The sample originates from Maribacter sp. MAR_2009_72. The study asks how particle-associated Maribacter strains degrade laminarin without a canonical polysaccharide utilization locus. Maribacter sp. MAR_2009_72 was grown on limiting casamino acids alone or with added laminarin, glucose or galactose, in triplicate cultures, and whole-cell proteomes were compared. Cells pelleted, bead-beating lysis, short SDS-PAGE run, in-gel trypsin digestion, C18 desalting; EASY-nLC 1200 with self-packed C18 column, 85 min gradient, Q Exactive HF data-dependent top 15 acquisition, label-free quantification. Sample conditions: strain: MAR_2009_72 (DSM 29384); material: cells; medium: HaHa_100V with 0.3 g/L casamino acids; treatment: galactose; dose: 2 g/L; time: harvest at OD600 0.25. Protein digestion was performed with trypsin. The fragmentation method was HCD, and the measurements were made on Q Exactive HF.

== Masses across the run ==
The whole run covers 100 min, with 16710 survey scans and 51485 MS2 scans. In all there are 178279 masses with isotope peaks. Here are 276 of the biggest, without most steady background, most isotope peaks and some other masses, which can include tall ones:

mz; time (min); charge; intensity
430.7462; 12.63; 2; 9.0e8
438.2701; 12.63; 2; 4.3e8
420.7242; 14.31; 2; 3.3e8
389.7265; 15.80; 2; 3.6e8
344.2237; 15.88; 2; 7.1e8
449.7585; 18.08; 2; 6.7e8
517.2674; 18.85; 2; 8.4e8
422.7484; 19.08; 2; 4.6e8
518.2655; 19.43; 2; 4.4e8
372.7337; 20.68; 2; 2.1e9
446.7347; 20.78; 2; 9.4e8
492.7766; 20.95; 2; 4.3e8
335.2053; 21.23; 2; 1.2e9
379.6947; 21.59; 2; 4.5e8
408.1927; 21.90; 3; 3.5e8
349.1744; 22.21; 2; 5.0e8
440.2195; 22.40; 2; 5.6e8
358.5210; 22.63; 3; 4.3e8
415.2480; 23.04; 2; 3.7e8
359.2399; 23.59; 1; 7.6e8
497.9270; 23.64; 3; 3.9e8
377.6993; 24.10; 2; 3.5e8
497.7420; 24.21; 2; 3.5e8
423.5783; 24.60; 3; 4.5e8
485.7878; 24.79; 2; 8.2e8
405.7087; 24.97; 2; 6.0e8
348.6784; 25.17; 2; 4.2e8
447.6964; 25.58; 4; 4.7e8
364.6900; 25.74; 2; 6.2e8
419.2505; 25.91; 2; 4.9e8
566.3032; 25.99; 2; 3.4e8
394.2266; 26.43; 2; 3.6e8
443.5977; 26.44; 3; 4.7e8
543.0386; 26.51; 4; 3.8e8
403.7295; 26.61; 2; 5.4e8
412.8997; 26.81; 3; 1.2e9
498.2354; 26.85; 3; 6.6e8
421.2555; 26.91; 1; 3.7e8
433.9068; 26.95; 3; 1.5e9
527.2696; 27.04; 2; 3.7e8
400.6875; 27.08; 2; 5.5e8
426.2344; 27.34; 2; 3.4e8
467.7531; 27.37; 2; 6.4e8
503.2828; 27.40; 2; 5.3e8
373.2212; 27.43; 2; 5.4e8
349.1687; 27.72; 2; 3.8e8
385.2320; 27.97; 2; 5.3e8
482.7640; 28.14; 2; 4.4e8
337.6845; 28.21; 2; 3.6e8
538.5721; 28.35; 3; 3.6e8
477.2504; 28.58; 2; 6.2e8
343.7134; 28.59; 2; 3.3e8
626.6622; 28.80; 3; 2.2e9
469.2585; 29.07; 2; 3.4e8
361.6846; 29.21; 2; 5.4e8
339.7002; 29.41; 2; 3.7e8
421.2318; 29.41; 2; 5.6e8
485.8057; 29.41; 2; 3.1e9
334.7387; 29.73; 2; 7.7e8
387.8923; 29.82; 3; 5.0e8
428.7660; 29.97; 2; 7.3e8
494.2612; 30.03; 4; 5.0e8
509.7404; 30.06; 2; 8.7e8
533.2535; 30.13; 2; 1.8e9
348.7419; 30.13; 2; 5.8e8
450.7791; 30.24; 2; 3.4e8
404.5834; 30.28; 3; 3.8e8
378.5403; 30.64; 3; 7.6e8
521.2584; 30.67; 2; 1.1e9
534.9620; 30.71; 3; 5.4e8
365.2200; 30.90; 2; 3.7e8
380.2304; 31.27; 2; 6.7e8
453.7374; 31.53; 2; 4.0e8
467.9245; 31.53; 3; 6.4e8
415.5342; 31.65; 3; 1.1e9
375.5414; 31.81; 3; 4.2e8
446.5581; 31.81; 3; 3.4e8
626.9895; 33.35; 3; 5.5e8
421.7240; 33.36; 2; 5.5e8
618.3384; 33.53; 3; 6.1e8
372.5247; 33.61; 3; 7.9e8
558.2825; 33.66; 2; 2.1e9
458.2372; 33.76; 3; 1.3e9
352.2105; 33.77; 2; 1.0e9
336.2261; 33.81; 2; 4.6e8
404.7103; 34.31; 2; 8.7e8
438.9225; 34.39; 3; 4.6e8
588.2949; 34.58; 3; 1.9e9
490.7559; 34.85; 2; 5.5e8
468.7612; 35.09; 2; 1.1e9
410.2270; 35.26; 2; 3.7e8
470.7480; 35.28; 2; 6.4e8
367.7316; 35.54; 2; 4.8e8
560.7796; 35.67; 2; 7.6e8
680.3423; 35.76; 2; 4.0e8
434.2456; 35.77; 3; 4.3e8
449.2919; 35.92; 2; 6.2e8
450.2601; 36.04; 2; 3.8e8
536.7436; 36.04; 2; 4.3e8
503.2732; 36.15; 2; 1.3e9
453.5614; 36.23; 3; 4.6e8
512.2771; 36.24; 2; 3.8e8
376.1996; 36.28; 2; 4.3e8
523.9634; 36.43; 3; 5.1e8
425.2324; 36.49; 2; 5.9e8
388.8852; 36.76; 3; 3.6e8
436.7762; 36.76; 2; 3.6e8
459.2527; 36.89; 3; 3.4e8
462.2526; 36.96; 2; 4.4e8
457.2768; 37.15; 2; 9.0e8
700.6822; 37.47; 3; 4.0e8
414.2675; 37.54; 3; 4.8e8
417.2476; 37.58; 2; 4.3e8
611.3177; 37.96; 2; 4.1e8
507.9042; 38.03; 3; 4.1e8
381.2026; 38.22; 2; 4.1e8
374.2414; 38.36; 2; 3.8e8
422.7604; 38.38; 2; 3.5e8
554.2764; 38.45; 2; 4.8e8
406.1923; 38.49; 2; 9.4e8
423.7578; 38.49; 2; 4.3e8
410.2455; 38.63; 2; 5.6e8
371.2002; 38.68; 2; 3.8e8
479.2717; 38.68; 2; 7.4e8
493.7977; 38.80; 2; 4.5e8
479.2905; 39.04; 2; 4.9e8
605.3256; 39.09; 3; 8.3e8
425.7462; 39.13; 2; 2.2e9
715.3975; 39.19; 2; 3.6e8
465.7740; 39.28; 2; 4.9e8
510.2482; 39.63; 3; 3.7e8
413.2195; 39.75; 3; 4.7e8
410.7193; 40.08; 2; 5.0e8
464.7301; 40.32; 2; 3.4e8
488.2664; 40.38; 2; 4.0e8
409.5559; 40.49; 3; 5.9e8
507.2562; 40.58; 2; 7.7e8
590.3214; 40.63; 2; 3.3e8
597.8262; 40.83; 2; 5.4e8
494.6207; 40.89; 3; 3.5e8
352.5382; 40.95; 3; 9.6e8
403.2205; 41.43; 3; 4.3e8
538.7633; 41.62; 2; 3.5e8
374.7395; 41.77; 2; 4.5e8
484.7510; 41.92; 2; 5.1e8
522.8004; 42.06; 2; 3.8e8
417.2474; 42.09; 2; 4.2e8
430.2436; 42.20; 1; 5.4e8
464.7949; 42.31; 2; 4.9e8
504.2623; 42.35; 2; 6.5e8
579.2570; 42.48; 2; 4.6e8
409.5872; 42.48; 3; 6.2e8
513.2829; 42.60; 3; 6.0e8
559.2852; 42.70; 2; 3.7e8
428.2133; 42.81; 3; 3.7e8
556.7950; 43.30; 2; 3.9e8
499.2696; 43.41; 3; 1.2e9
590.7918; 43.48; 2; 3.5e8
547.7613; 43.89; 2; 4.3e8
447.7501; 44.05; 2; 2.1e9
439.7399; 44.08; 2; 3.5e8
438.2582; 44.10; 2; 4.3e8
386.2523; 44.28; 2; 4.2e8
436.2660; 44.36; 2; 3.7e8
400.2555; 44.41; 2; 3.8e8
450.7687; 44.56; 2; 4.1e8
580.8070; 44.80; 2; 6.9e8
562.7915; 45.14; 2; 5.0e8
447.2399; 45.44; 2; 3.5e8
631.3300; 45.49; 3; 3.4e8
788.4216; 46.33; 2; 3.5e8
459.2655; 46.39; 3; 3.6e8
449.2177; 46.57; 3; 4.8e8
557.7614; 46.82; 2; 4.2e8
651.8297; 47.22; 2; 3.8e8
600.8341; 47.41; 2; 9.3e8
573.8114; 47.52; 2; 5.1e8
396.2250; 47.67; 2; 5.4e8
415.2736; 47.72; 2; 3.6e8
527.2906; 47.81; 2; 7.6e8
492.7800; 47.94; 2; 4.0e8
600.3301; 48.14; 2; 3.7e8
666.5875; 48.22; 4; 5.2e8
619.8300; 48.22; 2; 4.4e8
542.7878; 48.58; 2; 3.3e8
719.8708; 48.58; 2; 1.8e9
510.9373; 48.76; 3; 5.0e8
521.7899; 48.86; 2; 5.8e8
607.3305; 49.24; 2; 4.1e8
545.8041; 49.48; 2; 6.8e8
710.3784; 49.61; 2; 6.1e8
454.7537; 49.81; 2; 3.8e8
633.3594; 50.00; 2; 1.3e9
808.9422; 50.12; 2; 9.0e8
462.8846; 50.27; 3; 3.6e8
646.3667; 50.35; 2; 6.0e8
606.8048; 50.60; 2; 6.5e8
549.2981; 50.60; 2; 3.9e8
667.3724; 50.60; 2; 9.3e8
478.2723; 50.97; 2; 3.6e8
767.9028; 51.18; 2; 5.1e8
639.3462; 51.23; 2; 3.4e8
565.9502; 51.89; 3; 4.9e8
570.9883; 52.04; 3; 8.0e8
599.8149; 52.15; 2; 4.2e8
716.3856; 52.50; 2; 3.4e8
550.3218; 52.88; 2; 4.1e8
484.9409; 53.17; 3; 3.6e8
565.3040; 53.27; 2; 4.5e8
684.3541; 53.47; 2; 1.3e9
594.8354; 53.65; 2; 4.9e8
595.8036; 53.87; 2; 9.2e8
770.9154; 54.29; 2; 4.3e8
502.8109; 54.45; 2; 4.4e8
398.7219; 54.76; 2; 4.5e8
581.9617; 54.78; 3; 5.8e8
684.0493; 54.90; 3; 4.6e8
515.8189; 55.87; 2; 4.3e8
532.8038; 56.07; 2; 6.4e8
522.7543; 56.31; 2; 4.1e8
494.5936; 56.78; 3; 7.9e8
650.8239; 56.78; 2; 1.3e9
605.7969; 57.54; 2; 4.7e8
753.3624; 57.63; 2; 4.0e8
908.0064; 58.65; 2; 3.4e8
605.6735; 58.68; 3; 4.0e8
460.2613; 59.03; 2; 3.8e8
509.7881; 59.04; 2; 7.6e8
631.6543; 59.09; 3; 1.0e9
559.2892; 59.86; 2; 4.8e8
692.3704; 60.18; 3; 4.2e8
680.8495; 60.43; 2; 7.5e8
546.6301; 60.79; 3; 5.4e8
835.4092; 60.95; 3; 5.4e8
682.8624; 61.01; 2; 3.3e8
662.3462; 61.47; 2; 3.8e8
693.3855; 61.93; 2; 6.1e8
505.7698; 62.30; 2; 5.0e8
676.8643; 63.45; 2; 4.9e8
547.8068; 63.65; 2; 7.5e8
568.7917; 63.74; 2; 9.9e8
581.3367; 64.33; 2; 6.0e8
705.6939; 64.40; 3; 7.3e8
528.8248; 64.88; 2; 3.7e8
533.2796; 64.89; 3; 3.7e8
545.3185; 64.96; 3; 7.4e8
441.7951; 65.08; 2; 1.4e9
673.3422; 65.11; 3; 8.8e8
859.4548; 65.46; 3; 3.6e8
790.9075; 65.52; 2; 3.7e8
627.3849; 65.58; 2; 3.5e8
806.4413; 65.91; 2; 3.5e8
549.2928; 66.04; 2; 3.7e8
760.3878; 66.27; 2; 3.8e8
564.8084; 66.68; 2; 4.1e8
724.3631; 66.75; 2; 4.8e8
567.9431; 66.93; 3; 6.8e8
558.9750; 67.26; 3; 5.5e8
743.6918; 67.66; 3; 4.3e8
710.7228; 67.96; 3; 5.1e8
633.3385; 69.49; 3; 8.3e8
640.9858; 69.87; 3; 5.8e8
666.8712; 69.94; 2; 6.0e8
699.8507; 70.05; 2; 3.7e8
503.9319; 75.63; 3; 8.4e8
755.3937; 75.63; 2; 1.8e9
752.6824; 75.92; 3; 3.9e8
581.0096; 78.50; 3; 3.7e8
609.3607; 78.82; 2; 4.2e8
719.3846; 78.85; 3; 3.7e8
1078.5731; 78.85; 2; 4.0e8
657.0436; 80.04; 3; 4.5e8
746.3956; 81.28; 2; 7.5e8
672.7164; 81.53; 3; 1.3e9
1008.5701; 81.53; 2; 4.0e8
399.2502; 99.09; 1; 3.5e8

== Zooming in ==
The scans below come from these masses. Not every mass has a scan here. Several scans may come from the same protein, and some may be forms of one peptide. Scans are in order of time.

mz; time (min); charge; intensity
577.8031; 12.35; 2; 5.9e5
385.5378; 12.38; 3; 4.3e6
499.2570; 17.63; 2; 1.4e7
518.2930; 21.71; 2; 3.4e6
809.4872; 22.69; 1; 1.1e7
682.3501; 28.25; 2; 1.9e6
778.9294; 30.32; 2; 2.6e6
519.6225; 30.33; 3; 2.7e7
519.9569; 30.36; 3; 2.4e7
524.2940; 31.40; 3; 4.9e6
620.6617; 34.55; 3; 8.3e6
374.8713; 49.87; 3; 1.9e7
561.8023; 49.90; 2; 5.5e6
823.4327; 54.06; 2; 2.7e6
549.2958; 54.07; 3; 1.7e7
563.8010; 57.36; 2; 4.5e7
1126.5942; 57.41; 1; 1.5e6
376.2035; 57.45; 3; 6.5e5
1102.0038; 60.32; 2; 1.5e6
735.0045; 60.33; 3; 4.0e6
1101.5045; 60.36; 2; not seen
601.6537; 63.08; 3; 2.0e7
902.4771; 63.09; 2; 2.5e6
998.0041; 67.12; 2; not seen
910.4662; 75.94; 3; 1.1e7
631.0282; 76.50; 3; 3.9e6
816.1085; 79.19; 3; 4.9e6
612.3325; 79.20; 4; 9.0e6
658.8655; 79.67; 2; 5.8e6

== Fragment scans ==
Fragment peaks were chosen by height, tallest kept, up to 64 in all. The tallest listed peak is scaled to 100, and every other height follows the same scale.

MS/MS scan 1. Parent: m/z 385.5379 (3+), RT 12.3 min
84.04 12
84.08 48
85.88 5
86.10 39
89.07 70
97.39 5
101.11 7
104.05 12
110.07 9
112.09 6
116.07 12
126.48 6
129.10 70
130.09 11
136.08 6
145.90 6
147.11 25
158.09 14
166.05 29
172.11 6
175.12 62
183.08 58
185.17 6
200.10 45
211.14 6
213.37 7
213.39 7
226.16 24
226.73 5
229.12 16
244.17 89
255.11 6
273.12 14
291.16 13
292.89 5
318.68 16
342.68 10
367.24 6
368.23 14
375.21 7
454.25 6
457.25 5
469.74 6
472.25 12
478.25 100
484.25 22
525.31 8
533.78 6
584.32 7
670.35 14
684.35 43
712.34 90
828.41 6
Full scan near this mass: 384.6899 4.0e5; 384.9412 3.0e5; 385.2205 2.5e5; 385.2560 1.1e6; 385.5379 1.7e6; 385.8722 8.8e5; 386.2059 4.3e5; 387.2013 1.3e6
Matched peaks:
ion	m/z
y1 +K	147.11
y2 +P	244.17
y3 +M	375.21
y4 +P	472.25
y8^2	478.25
b2 +AQ	200.10
y1-H2O	129.10
y1-NH3	130.09
y2-H2O	226.16
y8-NH3^2	469.74
b2-NH3	183.08
a2	172.11
internal PTRE	484.25
internal PTREPM	712.34
immonium E-H2O	84.04
immonium K-NH3	84.08
immonium K	101.11
immonium M	104.05
immonium R-NH3	112.09
Proposed peptide: AQPTREPMPK
Certainty: good
Competing matches: -

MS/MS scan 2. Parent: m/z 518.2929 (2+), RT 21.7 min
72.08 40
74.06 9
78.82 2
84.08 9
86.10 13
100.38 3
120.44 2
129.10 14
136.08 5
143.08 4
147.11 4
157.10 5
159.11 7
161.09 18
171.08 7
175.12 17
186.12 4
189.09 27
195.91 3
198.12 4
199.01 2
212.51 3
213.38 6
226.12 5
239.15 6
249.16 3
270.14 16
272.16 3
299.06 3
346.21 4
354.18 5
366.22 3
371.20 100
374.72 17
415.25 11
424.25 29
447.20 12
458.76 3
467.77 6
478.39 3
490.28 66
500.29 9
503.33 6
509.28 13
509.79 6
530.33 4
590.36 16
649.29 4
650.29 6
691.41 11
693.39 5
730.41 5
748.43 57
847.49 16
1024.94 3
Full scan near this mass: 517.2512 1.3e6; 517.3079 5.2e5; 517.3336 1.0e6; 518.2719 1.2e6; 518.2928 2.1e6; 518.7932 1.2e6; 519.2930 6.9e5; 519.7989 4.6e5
Matched peaks:
ion	m/z
y1 +R	175.12
y4 +SIK	503.33
y5 +S	590.36
y6 +T	691.41
y6^2	346.21
y7 +G	748.43
y7^2	374.72
y8 +V	847.49
y8^2	424.25
y9^2 +S	467.77
b2 +TS	189.09
y7-H2O	730.41
y8-H2O^2	415.25
y9-H2O^2	458.76
b2-H2O	171.08
b3-H2O	270.14
a1	74.06
a2	161.09
prec-H2O^2	509.28
internal VG-CO	129.10
internal VG	157.10
immonium V	72.08
immonium K-NH3	84.08
immonium L/I	86.10
Proposed peptide: TSVGTSSIKR
Certainty: firm
Competing matches: -

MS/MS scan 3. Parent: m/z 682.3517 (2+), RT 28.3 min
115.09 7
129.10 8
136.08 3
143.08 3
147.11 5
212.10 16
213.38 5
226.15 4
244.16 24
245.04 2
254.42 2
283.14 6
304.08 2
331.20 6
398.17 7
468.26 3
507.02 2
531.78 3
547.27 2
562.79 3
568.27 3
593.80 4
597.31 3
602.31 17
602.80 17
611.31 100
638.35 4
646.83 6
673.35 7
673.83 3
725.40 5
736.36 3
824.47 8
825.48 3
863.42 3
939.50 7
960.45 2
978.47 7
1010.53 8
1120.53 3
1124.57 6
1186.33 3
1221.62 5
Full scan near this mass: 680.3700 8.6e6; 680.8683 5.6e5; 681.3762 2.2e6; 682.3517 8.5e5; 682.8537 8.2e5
Matched peaks:
ion	m/z
y1 +K	147.11
y2 +P	244.16
y3 +S	331.20
y4 +H	468.26
y5 +E	597.31
y6 +K	725.40
y7 +V	824.47
y8 +D	939.50
y9 +A	1010.53
y10 +N	1124.57
y10^2	562.79
y11 +P	1221.62
y11^2	611.31
y12^2 +A	646.83
b2 +AA	143.08
b11	1120.53
y1-H2O	129.10
y2-H2O	226.15
y11-H2O^2	602.31
y11-NH3^2	602.80
a2	115.09
prec-H2O^2	673.35
prec-NH3^2	673.83
internal PN	212.10
internal APN	283.14
internal PNAD	398.17
Proposed peptide: AAPNADVKEHSPK
Certainty: firm
Competing matches: -

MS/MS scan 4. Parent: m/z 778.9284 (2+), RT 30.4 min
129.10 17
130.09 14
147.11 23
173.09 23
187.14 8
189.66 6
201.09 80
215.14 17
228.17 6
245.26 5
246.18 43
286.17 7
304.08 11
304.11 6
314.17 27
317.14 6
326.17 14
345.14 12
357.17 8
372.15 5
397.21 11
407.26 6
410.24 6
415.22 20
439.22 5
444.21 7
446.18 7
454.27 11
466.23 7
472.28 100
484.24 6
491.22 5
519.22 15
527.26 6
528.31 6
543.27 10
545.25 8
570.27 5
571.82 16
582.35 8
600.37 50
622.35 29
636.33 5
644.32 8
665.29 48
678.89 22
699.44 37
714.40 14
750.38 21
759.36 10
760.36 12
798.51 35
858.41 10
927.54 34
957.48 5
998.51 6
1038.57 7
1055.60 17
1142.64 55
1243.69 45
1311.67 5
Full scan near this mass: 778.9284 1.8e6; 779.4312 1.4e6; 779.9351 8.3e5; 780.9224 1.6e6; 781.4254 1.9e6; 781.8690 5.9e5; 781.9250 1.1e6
Matched peaks:
ion	m/z
y1 +K	147.11
y2 +V	246.18
y4 +PE	472.28
y5 +K	600.37
y6 +V	699.44
y7 +V	798.51
y8 +E	927.54
y9 +Q	1055.60
y9^2	528.31
y10 +S	1142.64
y10^2	571.82
y11 +T	1243.69
y11^2	622.35
y12^2 +I	678.89
b2 +AE	201.09
b3 +I	314.17
b4 +T	415.22
b7 +SQE	759.36
b8 +V	858.41
b9 +V	957.48
b12 +KPE	1311.67
y1-H2O	129.10
y1-NH3	130.09
y2-H2O	228.17
y4-H2O	454.27
y5-H2O	582.35
y9-NH3	1038.57
b4-H2O	397.21
b5-H2O	484.24
a2	173.09
a3	286.17
internal IT-CO	187.14
internal IT	215.14
internal PEV	326.17
internal SQE	345.14
internal QEV	357.17
internal SQEV	444.21
internal TSQE	446.18
Proposed peptide: AEITSQEVVKPEVK
Certainty: firm
Competing matches: -

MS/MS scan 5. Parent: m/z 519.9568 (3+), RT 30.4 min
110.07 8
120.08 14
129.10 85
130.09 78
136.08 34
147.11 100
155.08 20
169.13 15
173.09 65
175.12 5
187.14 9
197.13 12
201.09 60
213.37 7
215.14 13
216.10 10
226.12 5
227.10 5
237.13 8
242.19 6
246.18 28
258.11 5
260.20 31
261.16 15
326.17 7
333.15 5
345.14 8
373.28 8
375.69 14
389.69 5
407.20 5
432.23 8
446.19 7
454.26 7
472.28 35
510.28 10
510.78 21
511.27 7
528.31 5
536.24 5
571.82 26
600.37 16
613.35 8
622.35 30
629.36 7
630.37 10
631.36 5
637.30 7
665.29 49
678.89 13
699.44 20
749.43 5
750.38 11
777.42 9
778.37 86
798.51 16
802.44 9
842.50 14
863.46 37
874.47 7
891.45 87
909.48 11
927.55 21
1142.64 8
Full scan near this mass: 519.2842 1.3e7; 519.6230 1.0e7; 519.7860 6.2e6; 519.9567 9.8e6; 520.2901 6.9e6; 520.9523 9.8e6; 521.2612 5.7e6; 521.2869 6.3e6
Matched peaks:
ion	m/z
y1 +K	147.11
y2 +V	246.18
y4 +PE	472.28
y5 +K	600.37
y6 +V	699.44
y7 +V	798.51
y8 +E	927.55
y9^2 +Q	528.31
y10 +S	1142.64
y10^2	571.82
y11^2 +T	622.35
y12^2 +I	678.89
b2 +AE	201.09
y1-H2O	129.10
y1-NH3	130.09
y4-H2O	454.26
y11-H2O^2	613.35
a2	173.09
internal IT-CO	187.14
internal IT-H2O	197.13
internal IT	215.14
internal SQ	216.10
internal PE	227.10
internal QE	258.11
internal PEV	326.17
internal SQE	345.14
internal TSQE	446.19
Proposed peptide: AEITSQEVVKPEVK selected as M+1
Certainty: firm
Competing matches: -

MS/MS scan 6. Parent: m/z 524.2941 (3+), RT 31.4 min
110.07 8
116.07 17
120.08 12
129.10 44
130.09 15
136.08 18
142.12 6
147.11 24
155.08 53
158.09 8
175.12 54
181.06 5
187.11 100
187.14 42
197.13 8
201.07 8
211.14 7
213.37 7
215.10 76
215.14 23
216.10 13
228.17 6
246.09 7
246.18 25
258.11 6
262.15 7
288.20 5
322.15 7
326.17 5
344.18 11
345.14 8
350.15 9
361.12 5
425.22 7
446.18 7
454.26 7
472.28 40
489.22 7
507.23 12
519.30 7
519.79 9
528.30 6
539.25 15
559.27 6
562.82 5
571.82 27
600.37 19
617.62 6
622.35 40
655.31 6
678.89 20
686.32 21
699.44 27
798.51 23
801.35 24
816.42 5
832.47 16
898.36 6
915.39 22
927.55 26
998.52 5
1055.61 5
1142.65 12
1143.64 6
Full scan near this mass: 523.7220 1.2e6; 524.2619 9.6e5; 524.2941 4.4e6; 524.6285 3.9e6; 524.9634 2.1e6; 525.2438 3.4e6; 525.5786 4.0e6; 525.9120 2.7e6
Relative to scan 4, the neutral mass is about 14.02 Da heavier. The peaks in common include that scan's y6, y7, y8, y9, y9^2, y10^2, y11^2 and y12^2. Shifted by that mass: scan 4's b2 to 215.10.
Matched peaks:
ion	m/z
y1 +K	147.11
y2 +V	246.18
y4 +PE	472.28
y5 +K	600.37
y6 +V	699.44
y7 +V	798.51
y8 +E	927.55
y9 +Q	1055.61
y9^2	528.30
y10^2 +S	571.82
y11^2 +T	622.35
y12^2 +I	678.89
b2 +AE(+14.02)	215.10
y1-H2O	129.10
y1-NH3	130.09
y2-H2O	228.17
y4-H2O	454.26
y9-H2O^2	519.30
y9-NH3^2	519.79
y10-H2O^2	562.82
a2	187.11
internal IT-CO	187.14
internal IT-H2O	197.13
internal IT	215.14
internal SQ	216.10
internal QE	258.11
internal PEV	326.17
internal SQE	345.14
Proposed peptide: AE(+14.02)ITSQEVVKPEVK
Certainty: good
Competing matches: -

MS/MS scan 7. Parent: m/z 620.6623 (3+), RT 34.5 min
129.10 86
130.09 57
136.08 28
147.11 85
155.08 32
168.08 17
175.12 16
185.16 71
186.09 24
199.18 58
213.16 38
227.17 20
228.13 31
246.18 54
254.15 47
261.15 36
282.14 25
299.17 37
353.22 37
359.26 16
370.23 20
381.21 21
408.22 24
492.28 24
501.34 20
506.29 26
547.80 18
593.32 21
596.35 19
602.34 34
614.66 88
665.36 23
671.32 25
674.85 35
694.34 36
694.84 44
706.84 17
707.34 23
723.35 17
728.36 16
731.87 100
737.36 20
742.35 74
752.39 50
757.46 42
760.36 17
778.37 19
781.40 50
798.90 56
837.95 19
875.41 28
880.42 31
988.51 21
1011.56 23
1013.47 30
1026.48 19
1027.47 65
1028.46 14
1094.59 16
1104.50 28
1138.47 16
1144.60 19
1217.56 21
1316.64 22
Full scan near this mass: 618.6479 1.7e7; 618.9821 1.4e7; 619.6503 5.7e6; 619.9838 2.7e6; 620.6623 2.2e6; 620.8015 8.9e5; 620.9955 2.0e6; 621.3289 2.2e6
Matched peaks:
ion	m/z
y1 +K	147.11
y2 +V	246.18
y3 +L	359.26
y5 +AA	501.34
y11^2	593.32
y12^2 +Y	674.85
y13^2 +N	731.87
y14^2 +V	781.40
y15^2 +L	837.95
b2 +QG	186.09
b3 +L	299.17
y1-H2O	129.10
y1-NH3	130.09
y13-NH3^2	723.35
b2-H2O	168.08
b3-NH3	282.14
b4-NH3	381.21
b12-H2O^2	671.32
b13-H2O^2	706.84
b13-NH3^2	707.34
b14-H2O^2	742.35
b15-H2O^2	798.90
prec-H2O^3	614.66
internal LV-CO	185.16
internal LV	213.16
immonium Y	136.08
Proposed peptide: QGLVNYNANRNDAALVK
Certainty: firm
Competing matches: -
Likely interfering peptide: LNNM(+15.99)SSGLFGGK/2 at m/z 620.80, with b2 228.13, y3 261.15, y4 408.22, y7 665.36, y8 752.39, y10 1013.47

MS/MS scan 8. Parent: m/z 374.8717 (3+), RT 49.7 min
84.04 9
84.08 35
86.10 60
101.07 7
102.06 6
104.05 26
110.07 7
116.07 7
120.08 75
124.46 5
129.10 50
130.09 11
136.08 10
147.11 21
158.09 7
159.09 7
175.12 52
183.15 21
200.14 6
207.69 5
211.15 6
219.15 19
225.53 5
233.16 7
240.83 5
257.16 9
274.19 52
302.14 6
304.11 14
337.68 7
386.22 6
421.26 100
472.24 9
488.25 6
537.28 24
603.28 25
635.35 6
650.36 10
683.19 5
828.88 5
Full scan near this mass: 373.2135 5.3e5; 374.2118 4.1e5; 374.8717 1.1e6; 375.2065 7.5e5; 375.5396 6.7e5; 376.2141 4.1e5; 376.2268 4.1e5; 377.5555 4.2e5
Matched peaks:
ion	m/z
y1 +R	175.12
y2 +V	274.19
y3 +F	421.26
y5 +DV	635.35
b4	488.25
b5 +D	603.28
b5^2	302.14
y1-NH3	158.09
y2-NH3	257.16
internal KLDD	472.24
immonium K-NH3	84.08
immonium L/I	86.10
immonium M	104.05
immonium F	120.08
Proposed peptide: MKLDDVFVR
Certainty: firm
Competing matches: -

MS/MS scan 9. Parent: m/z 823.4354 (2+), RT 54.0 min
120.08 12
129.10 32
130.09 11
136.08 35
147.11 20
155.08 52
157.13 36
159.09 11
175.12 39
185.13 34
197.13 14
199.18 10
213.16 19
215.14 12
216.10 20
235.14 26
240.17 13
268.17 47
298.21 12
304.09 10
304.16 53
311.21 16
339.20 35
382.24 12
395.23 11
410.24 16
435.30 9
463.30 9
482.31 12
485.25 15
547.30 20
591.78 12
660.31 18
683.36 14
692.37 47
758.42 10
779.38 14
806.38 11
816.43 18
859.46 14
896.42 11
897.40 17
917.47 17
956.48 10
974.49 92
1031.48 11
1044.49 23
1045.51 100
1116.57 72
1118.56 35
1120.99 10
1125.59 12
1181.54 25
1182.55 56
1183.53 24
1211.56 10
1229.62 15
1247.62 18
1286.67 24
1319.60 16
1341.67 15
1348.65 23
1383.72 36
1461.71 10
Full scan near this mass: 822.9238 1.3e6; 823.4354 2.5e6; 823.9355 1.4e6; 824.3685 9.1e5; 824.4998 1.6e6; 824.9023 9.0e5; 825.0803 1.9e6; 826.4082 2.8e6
Matched peaks:
ion	m/z
y1 +K	147.11
y4 +HVV	482.31
y6 +FE	758.42
y7 +T	859.46
y10 +AGM	1118.56
y11 +E	1247.62
y12 +T	1348.65
b2 +AI	185.13
b3 +L	298.21
y1-H2O	129.10
y1-NH3	130.09
a2	157.13
immonium F	120.08
Proposed peptide: AILTEAGMTFEHVVK
Certainty: good
Competing matches: -
Likely interfering peptide: VYPGLAAGTYTYTLR/2 at m/z 823.43, with y1 175.12, y6 816.43, y7 917.47, y8 974.49, y10 1116.57, y12 1286.67, y13 1383.72

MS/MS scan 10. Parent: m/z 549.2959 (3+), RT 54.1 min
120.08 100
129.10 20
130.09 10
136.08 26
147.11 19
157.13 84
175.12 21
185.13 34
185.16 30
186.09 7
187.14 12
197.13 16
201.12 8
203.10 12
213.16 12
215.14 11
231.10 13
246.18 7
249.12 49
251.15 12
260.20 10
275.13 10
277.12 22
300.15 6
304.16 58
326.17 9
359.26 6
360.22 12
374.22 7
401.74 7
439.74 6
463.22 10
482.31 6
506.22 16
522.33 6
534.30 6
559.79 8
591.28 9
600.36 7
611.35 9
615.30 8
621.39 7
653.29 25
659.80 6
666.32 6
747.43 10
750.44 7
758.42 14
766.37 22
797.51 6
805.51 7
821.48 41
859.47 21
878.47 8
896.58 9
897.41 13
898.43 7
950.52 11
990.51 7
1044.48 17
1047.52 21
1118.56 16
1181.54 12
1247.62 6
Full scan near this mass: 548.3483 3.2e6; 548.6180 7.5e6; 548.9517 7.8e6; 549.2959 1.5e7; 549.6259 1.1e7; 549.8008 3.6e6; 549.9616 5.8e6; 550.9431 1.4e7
Same neutral mass as scan 9, at another charge and at about the same time. The peaks in common include that scan's b2, y1, y4, y6, y7, y10 and y11.
Matched peaks:
ion	m/z
y1 +K	147.11
y2 +V	246.18
y4 +HV	482.31
y5 +E	611.35
y6 +F	758.42
y7 +T	859.47
y8 +M	990.51
y10 +AG	1118.56
y10^2	559.79
y11 +E	1247.62
b2 +AI	185.13
y1-H2O	129.10
y1-NH3	130.09
y11-H2O^2	615.30
y12-NH3^2	666.32
a2	157.13
immonium F	120.08
Proposed peptide: AILTEAGMTFEHVVK
Certainty: good
Competing matches: -

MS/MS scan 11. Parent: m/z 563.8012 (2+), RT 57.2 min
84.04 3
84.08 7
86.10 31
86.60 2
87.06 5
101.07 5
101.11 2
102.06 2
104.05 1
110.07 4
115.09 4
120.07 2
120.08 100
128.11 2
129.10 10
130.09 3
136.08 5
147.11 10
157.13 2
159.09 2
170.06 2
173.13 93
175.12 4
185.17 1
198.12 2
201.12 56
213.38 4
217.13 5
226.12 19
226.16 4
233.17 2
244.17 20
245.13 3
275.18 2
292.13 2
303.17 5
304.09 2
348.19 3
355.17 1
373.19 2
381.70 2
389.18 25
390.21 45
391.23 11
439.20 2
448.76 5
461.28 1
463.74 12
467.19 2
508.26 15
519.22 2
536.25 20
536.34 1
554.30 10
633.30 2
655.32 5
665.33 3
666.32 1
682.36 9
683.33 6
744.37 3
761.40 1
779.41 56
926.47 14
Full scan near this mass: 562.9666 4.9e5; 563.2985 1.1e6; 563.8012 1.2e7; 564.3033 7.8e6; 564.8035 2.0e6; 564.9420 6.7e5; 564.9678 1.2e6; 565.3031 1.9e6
Matched peaks:
ion	m/z
y1 +K	147.11
y2 +P	244.17
y3 +F	391.23
y4 +Y	554.30
y5 +Q	682.36
y6 +P	779.41
y6^2	390.21
y7 +F	926.47
y7^2	463.74
b2 +SL	201.12
b3 +F	348.19
y1-H2O	129.10
y1-NH3	130.09
y2-H2O	226.16
y5-NH3	665.33
y6-NH3^2	381.70
a2	173.13
internal PQ-CO	198.12
internal FP-CO	217.13
internal PQ	226.12
internal FP	245.13
internal QY	292.13
internal FPQ	373.19
internal PQY	389.18
internal QYF	439.20
internal FPQY	536.25
internal PQYFP	633.30
immonium Q-NH3	84.04
immonium K-NH3	84.08
immonium L/I	86.10
immonium Q	101.07
immonium K	101.11
immonium F	120.08
immonium Y	136.08
Proposed peptide: SLFPQYFPK
Certainty: firm
Competing matches: -

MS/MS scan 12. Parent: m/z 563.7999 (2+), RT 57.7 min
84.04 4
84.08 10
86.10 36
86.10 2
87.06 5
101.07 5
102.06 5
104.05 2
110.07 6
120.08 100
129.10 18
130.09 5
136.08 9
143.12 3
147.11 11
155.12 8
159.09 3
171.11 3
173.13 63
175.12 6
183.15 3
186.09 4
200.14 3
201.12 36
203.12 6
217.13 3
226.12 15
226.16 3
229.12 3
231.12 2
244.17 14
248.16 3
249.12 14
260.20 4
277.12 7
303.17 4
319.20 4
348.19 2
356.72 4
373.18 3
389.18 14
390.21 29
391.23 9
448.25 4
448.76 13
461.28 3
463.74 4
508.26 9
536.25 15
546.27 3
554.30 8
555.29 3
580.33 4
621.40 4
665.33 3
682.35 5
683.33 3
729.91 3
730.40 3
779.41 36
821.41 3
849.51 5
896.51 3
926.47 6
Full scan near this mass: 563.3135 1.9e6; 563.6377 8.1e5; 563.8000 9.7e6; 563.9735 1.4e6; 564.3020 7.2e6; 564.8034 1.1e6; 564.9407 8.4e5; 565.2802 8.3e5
The same precursor as scan 11. Recurring here: scan 11's y2, y3, y4, y5, y6, y6^2, y7 and y7^2.
Matched peaks:
ion	m/z
y1 +K	147.11
y2 +P	244.17
y3 +F	391.23
y4 +Y	554.30
y5 +Q	682.35
y6 +P	779.41
y6^2	390.21
y7 +F	926.47
y7^2	463.74
b2 +SL	201.12
b3 +F	348.19
y1-H2O	129.10
y1-NH3	130.09
y2-H2O	226.16
y5-NH3	665.33
a2	173.13
prec-NH3^2	555.29
internal PQ	226.12
internal FPQ	373.18
internal PQY	389.18
internal FPQY	536.25
immonium Q-NH3	84.04
immonium K-NH3	84.08
immonium L/I	86.10
immonium Q	101.07
immonium F	120.08
immonium Y	136.08
Proposed peptide: SLFPQYFPK
Certainty: firm
Competing matches: -

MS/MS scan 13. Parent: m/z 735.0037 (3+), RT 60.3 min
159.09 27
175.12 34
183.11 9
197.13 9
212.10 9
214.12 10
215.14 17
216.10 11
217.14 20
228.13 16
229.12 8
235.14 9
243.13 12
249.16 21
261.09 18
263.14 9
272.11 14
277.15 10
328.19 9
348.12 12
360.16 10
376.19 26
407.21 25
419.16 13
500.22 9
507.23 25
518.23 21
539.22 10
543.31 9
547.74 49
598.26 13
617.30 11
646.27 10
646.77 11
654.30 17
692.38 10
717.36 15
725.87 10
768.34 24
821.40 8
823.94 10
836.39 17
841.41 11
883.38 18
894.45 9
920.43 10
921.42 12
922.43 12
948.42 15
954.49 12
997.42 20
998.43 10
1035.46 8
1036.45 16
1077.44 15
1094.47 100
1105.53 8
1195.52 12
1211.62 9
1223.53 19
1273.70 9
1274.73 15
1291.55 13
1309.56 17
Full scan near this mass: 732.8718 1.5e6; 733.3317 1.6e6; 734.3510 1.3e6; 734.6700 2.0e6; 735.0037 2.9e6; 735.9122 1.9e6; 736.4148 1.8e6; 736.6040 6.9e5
Matched peaks:
ion	m/z
y1 +R	175.12
y3 +SN	376.19
y4 +M	507.23
y5 +F	654.30
y6 +N	768.34
y7 +D	883.38
y8 +N	997.42
y9 +P	1094.47
y9^2	547.74
y10 +T	1195.52
y10^2	598.26
y11 +N	1309.56
b4	419.16
b5 +V	518.23
b6 +V	617.30
y9-NH3	1077.44
y9-NH3^2	539.22
y11-H2O	1291.55
y11-H2O^2	646.27
y11-NH3^2	646.77
y16-NH3^2	948.42
b3-H2O	272.11
b5-H2O	500.22
internal PN	212.10
internal NT	216.10
internal IN	228.13
internal EV	229.12
internal VY-CO	235.14
internal YI-CO	249.16
internal ME	261.09
internal VY	263.14
internal YI	277.15
internal EVV	328.19
internal SME	348.12
internal MEV	360.16
Proposed peptide: ASMEVVYINTPNDNFMSNR selected as M+1
Certainty: firm
Competing matches: -

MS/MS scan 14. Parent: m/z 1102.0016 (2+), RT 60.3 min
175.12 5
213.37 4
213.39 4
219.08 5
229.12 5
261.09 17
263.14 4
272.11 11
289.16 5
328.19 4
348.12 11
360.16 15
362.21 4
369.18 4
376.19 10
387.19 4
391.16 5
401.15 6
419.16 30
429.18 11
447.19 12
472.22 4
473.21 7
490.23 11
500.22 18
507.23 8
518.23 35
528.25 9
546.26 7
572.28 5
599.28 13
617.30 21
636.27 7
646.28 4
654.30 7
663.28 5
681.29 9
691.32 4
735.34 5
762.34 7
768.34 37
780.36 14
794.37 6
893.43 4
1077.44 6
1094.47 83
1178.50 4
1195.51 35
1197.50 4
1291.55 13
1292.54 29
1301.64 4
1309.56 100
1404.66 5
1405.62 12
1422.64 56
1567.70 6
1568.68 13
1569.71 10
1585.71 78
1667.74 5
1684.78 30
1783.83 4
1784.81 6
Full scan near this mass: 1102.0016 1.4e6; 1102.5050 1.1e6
Matched peaks:
ion	m/z
y1 +R	175.12
y2 +N	289.16
y3 +S	376.19
y4 +M	507.23
y5 +F	654.30
y6 +N	768.34
y9 +PND	1094.47
y10 +T	1195.51
y11 +N	1309.56
y12 +I	1422.64
y13 +Y	1585.71
y14 +V	1684.78
y15 +V	1783.83
b4	419.16
b5 +V	518.23
b6 +V	617.30
b7 +Y	780.36
y9-NH3	1077.44
y11-H2O	1291.55
y11-NH3	1292.54
y11-H2O^2	646.28
y12-NH3	1405.62
y13-H2O	1567.70
y13-NH3	1568.68
y14-NH3	1667.74
b3-H2O	272.11
b4-H2O	401.15
b5-H2O	500.22
b6-H2O	599.28
b7-H2O	762.34
a4	391.16
a5	490.23
internal SM	219.08
internal EV	229.12
internal ME	261.09
internal VY	263.14
internal EVV	328.19
internal SME	348.12
internal MEV	360.16
internal VVY	362.21
internal SMEV	447.19
Proposed peptide: ASMEVVYINTPNDNFMSNR selected as M+1
Certainty: firm
Competing matches: -

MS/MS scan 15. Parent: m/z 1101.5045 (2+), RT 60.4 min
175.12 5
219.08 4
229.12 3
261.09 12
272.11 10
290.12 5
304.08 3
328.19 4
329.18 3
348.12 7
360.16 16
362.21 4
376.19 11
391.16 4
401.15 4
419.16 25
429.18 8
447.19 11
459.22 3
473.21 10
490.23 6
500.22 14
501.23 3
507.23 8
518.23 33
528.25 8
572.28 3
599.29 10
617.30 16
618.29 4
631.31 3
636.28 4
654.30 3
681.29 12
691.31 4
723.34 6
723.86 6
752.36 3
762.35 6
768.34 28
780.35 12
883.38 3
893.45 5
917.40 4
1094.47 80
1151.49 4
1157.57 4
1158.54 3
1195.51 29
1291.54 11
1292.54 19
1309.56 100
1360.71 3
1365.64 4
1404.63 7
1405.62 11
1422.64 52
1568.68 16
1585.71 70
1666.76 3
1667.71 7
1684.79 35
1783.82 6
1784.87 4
Matched peaks:
ion	m/z
y1 +R	175.12
y3 +SN	376.19
y4 +M	507.23
y5 +F	654.30
y6 +N	768.34
y7 +D	883.38
y9 +PN	1094.47
y10 +T	1195.51
y11 +N	1309.56
y12 +I	1422.64
y13 +Y	1585.71
y14 +V	1684.79
y15 +V	1783.82
b3 +ASM	290.12
b4 +E	419.16
b5 +V	518.23
b6 +V	617.30
b7 +Y	780.35
b8 +I	893.45
y5-H2O	636.28
y11-H2O	1291.54
y11-NH3	1292.54
y12-H2O	1404.63
y12-NH3	1405.62
y13-NH3	1568.68
y14-H2O	1666.76
b3-H2O	272.11
b4-H2O	401.15
b5-H2O	500.22
b6-H2O	599.29
b7-H2O	762.35
a4	391.16
a5	490.23
internal SM	219.08
internal EV	229.12
internal ME	261.09
internal EVV	328.19
internal SME	348.12
internal MEV	360.16
internal VVY	362.21
internal SMEV	447.19
internal MEVV	459.22
Proposed peptide: ASMEVVYINTPNDNFMSNR
Certainty: firm
Competing matches: -

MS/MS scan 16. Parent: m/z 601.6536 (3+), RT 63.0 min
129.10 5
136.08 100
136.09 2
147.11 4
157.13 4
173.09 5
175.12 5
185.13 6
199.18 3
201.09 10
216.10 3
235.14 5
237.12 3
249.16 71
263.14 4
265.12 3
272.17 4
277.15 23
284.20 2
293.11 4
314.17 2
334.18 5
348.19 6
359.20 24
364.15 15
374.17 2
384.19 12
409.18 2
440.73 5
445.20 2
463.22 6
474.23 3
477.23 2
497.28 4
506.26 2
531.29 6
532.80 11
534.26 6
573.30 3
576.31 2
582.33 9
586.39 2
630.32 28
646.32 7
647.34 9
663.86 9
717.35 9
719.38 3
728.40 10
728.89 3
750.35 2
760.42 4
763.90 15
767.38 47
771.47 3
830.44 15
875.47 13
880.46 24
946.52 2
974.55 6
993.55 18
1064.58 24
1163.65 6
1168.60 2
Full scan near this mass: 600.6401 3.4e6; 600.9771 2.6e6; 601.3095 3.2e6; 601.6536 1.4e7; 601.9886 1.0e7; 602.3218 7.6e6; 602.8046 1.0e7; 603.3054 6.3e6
Matched peaks:
ion	m/z
y1 +R	175.12
y2 +P	272.17
y3 +S	359.20
y4 +D	474.23
y5 +V	573.30
y6 +G	630.32
y7 +H	767.38
y7^2	384.19
y8 +I	880.46
y8^2	440.73
y9 +L	993.55
y9^2	497.28
y10 +A	1064.58
y10^2	532.80
y11 +V	1163.65
y11^2	582.33
y12^2 +Y	663.86
y14^2 +AE	763.90
b2 +YL	277.15
b3 +A	348.19
b4 +E	477.23
y7-NH3	750.35
y13-H2O^2	719.38
a2	249.16
internal LA-CO	157.13
internal AE-CO	173.09
internal LA	185.13
internal AE	201.09
internal YV-CO	235.14
internal YV	263.14
internal EY-CO	265.12
internal VAL	284.20
internal EY	293.11
internal LAE	314.17
internal YVA	334.18
internal AEY	364.15
internal HGVD	409.18
internal AEYV	463.22
immonium Y	136.08
Proposed peptide: YLAEYVALIHGVDSPR
Certainty: firm
Competing matches: -
Likely interfering peptide: KGPIFANFVLADEINR/3 at m/z 602.00, with y4 531.29, y5 646.32, y6 717.35, y7 830.44, b8 875.47, b9 974.55

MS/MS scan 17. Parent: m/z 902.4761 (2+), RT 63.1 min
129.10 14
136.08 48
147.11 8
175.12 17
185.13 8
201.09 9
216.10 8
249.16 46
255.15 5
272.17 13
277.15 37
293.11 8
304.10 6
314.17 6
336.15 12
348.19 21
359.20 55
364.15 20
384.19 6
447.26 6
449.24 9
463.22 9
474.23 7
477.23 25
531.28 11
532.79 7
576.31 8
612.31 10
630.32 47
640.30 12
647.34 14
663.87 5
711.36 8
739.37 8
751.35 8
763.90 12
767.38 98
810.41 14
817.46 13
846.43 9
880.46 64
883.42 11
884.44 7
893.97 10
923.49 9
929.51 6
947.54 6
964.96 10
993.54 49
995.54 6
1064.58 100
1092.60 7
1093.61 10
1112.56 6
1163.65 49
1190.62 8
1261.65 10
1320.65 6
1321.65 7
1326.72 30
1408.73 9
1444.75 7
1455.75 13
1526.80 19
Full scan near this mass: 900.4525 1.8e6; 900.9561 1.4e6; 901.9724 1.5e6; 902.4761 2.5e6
Matched peaks:
ion	m/z
y1 +R	175.12
y2 +P	272.17
y3 +S	359.20
y4 +D	474.23
y6 +GV	630.32
y7 +H	767.38
y8 +I	880.46
y9 +L	993.54
y10 +A	1064.58
y10^2	532.79
y11 +V	1163.65
y12 +Y	1326.72
y12^2	663.87
y13 +E	1455.75
y14 +A	1526.80
y14^2	763.90
b2 +YL	277.15
b3 +A	348.19
b4 +E	477.23
b5 +Y	640.30
b6 +V	739.37
b7 +A	810.41
b8 +L	923.49
b13	1444.75
y2-NH3	255.15
y6-H2O	612.31
a2	249.16
a4	449.24
internal LA	185.13
internal AE	201.09
internal EY	293.11
internal LAE	314.17
internal AEY	364.15
internal AEYV	463.22
immonium Y	136.08
Proposed peptide: YLAEYVALIHGVDSPR selected as M+1
Certainty: firm
Competing matches: -

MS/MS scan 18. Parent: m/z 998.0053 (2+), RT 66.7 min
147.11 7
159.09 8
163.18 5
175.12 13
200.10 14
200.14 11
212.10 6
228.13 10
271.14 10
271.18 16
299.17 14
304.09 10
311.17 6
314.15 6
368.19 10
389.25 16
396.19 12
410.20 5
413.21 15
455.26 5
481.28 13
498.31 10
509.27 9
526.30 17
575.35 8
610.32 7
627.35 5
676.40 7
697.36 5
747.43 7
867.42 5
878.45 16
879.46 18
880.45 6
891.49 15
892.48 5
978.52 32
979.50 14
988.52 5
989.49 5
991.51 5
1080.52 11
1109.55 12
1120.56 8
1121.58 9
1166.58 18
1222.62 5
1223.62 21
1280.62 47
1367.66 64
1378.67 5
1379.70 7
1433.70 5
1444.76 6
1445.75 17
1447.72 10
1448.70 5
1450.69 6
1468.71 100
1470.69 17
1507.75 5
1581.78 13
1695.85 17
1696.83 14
Matched peaks: nothing assigned
Proposed peptide: none found

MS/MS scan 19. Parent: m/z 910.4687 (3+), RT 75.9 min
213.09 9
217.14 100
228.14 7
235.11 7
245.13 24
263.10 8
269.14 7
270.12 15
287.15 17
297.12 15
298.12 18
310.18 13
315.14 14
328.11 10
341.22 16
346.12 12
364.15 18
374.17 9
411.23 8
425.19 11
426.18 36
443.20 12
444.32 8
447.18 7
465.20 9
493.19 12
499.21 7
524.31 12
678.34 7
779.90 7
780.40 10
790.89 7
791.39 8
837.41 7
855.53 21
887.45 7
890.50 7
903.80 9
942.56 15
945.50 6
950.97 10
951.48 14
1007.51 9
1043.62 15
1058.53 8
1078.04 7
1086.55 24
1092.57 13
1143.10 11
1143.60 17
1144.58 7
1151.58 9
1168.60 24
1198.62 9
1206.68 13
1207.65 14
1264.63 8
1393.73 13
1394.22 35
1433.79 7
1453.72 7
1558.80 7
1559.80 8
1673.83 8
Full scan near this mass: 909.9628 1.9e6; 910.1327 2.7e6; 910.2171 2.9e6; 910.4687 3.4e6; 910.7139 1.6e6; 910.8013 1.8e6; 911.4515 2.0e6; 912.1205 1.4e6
Matched peaks:
ion	m/z
y2 +YK	310.18
y3 +T	411.23
y4 +L	524.31
y9	1168.60
y12 +YNL	1558.80
y12^2	779.90
y13 +D	1673.83
y13^2	837.41
y15^2 +QV	950.97
y16^2 +I	1007.51
y18^2 +GT	1086.55
y19^2 +L	1143.10
b2 +QW	315.14
b3 +Q	443.20
b13	1559.80
y18-NH3^2	1078.04
y20-NH3^2	1198.62
b2-NH3	298.12
b3-H2O	425.19
b3-NH3	426.18
b10-H2O	1151.58
a2	287.15
prec-H2O^3	903.80
internal IQV	341.22
y12^2 13C	780.40
y15^2 13C	951.48
y19^2 13C	1143.60
Proposed peptide: QWQLGTIQVDYNLPERFDLTYK selected as M+2
Certainty: firm
Competing matches: -

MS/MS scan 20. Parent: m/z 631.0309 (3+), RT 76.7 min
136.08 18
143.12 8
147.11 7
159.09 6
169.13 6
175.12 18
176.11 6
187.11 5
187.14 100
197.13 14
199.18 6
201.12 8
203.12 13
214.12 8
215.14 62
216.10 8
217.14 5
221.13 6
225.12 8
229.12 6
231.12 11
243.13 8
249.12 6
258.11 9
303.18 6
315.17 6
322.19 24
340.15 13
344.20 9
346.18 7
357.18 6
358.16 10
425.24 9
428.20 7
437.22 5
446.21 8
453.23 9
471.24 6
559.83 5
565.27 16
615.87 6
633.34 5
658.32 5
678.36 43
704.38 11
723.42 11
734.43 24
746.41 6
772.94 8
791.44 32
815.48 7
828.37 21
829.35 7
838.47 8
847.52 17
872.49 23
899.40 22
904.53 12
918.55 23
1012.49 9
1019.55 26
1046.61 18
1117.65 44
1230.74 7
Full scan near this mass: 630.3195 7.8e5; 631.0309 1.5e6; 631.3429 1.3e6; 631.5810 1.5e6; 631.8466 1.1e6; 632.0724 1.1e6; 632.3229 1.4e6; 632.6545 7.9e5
Matched peaks:
ion	m/z
y1 +R	175.12
y6	734.43
y7 +L	847.52
y8 +A	918.55
y9 +Q	1046.61
y10 +A	1117.65
y11 +I	1230.74
y11^2	615.87
y13^2 +NT	723.42
y14^2 +V	772.94
y15^2 +M	838.47
b2 +TL	215.14
b3 +M	346.18
b2-H2O	197.13
a2	187.14
internal MV-CO	203.12
internal VN	214.12
internal NT	216.10
internal MV	231.12
internal VNT	315.17
internal MVNT	446.21
Proposed peptide: TLMVNTIAQALGLNFKR selected as M+1
Certainty: firm
Competing matches: -

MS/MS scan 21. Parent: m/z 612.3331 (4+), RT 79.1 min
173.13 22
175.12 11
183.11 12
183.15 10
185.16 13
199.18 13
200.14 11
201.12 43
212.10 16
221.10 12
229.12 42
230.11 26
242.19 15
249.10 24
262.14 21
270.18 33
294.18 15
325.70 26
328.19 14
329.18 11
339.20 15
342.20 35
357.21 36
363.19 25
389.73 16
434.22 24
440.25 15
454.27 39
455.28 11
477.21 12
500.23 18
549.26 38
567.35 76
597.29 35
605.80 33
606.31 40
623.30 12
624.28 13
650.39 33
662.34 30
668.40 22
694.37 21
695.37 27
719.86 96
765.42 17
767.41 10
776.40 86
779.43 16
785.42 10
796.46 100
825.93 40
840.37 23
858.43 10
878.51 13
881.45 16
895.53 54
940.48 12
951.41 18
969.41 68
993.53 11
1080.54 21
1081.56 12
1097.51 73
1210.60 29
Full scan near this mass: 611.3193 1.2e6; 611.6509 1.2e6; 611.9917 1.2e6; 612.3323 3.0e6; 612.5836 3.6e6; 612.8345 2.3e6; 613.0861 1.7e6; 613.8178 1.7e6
Matched peaks:
ion	m/z
y2 +DK	262.14
y3 +T	363.19
y4 +A	434.22
y5 +Y	597.29
y7 +NE	840.37
y8 +E	969.41
y9 +K	1097.51
y9^2	549.26
y10 +I	1210.60
y10^2	605.80
y11^2 +I	662.34
y12^2 +D	719.86
y13^2 +L	776.40
y14^2 +V	825.93
y16^2 +TQ	940.48
b2 +KI	242.19
b3 +D	357.21
b4 +P	454.27
b5 +I	567.35
b6 +T	668.40
b7 +Q	796.46
b8 +V	895.53
b20^3	767.41
y8-H2O	951.41
y15-NH3^2	881.45
b3-H2O	339.20
b6-H2O	650.39
b6-H2O^2	325.70
b7-NH3	779.43
b7-H2O^2	389.73
b8-NH3	878.51
internal ID-CO	201.12
internal TQ-H2O	212.10
internal ID	229.12
internal TQ	230.11
internal VLD	328.19
internal TQV	329.18
internal LDI	342.20
y10^2 13C	606.31
Proposed peptide: KIDPITQVLDIIKENEYATDK
Certainty: firm
Competing matches: -

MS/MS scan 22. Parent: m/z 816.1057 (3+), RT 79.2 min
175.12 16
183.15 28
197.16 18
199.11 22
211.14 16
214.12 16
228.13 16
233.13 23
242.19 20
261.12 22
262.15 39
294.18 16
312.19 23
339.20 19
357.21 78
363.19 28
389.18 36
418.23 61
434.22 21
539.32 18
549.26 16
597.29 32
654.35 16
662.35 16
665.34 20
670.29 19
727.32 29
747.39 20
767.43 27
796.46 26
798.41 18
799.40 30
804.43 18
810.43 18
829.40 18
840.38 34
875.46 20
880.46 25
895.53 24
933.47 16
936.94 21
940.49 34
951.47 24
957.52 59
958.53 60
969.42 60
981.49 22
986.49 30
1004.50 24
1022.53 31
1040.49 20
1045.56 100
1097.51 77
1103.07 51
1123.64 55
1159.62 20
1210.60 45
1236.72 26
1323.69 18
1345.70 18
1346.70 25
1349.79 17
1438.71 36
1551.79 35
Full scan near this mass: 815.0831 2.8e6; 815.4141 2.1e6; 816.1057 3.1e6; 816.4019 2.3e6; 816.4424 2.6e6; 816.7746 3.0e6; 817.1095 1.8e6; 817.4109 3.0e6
The same neutral mass as scan 21, in a different charge state and at about the same time. Shared peaks include scan 21's y5, y7, y8, y9, y9^2, y10, y11^2 and y16^2.
Matched peaks:
ion	m/z
y3 +TDK	363.19
y4 +A	434.22
y5 +Y	597.29
y7 +NE	840.38
y8 +E	969.42
y9 +K	1097.51
y9^2	549.26
y10 +I	1210.60
y11 +I	1323.69
y11^2	662.35
y12 +D	1438.71
y13 +L	1551.79
y16^2 +TQV	940.49
y18^2 +PI	1045.56
y19^2 +D	1103.07
y20^2 +I	1159.62
b2 +KI	242.19
b3 +D	357.21
b7	796.46
b8 +V	895.53
b10 +LD	1123.64
b11 +I	1236.72
b12 +I	1349.79
b3-H2O	339.20
prec-NH3^3	810.43
internal PI-CO	183.15
internal PI	211.14
internal QV	228.13
internal PIT-H2O	294.18
internal PIT	312.19
internal PITQV	539.32
Proposed peptide: KIDPITQVLDIIKENEYATDK
Certainty: firm
Competing matches: -

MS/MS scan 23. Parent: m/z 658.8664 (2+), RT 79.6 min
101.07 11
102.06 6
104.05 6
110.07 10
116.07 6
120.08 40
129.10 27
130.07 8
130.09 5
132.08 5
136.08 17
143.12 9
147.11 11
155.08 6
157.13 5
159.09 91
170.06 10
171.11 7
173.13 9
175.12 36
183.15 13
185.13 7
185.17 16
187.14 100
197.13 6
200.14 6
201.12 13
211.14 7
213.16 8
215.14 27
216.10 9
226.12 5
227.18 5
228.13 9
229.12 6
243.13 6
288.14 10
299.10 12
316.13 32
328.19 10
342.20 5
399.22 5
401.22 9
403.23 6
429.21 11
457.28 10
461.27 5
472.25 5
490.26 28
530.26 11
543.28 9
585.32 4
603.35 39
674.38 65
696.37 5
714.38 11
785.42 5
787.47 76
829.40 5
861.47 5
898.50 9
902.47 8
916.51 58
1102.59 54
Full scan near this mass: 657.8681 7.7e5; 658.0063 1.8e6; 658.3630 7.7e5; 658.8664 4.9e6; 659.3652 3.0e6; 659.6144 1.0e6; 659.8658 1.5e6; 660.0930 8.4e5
Matched peaks:
ion	m/z
y1 +R	175.12
y3 +LD	403.23
y4 +S	490.26
y5 +L	603.35
y6 +A	674.38
y7 +L	787.47
y8 +E	916.51
y9 +W	1102.59
b2 +TL	215.14
b3 +W	401.22
b4 +E	530.26
b6 +LA	714.38
y4-H2O	472.25
y8-H2O	898.50
y9-NH3^2	543.28
b2-H2O	197.13
b6-H2O	696.37
a2	187.14
internal LA-CO	157.13
internal LS-CO	173.13
internal LA	185.13
internal LS	201.12
internal LD	229.12
internal EL	243.13
internal WE-CO	288.14
internal WE	316.13
internal LWE	429.21
immonium E	102.06
immonium W	159.09
Proposed peptide: TLWELALSLDR
Certainty: firm
Competing matches: -

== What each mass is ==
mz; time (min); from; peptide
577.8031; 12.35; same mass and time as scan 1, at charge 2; AQPTREPMPK
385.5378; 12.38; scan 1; AQPTREPMPK
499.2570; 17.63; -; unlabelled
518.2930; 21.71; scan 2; TSVGTSSIKR
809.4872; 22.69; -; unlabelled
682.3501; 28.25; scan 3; AAPNADVKEHSPK
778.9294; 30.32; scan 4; AEITSQEVVKPEVK
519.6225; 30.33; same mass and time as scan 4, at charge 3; AEITSQEVVKPEVK
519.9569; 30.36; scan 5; AEITSQEVVKPEVK selected as M+1
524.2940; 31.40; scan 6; AE(+14.02)ITSQEVVKPEVK
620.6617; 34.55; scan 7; QGLVNYNANRNDAALVK
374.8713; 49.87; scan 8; MKLDDVFVR
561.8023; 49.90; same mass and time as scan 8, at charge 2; MKLDDVFVR
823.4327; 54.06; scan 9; AILTEAGMTFEHVVK
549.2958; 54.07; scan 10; AILTEAGMTFEHVVK
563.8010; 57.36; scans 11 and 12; SLFPQYFPK
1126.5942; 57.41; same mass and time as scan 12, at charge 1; SLFPQYFPK
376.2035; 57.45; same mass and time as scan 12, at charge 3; SLFPQYFPK
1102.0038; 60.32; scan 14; ASMEVVYINTPNDNFMSNR selected as M+1
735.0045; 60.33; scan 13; ASMEVVYINTPNDNFMSNR selected as M+1
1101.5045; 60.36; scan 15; ASMEVVYINTPNDNFMSNR
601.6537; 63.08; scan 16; YLAEYVALIHGVDSPR
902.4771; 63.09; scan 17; YLAEYVALIHGVDSPR selected as M+1
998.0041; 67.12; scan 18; unlabelled
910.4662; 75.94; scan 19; QWQLGTIQVDYNLPERFDLTYK selected as M+2
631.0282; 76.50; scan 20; TLMVNTIAQALGLNFKR selected as M+1
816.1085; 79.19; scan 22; KIDPITQVLDIIKENEYATDK
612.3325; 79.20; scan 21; KIDPITQVLDIIKENEYATDK
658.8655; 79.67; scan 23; TLWELALSLDR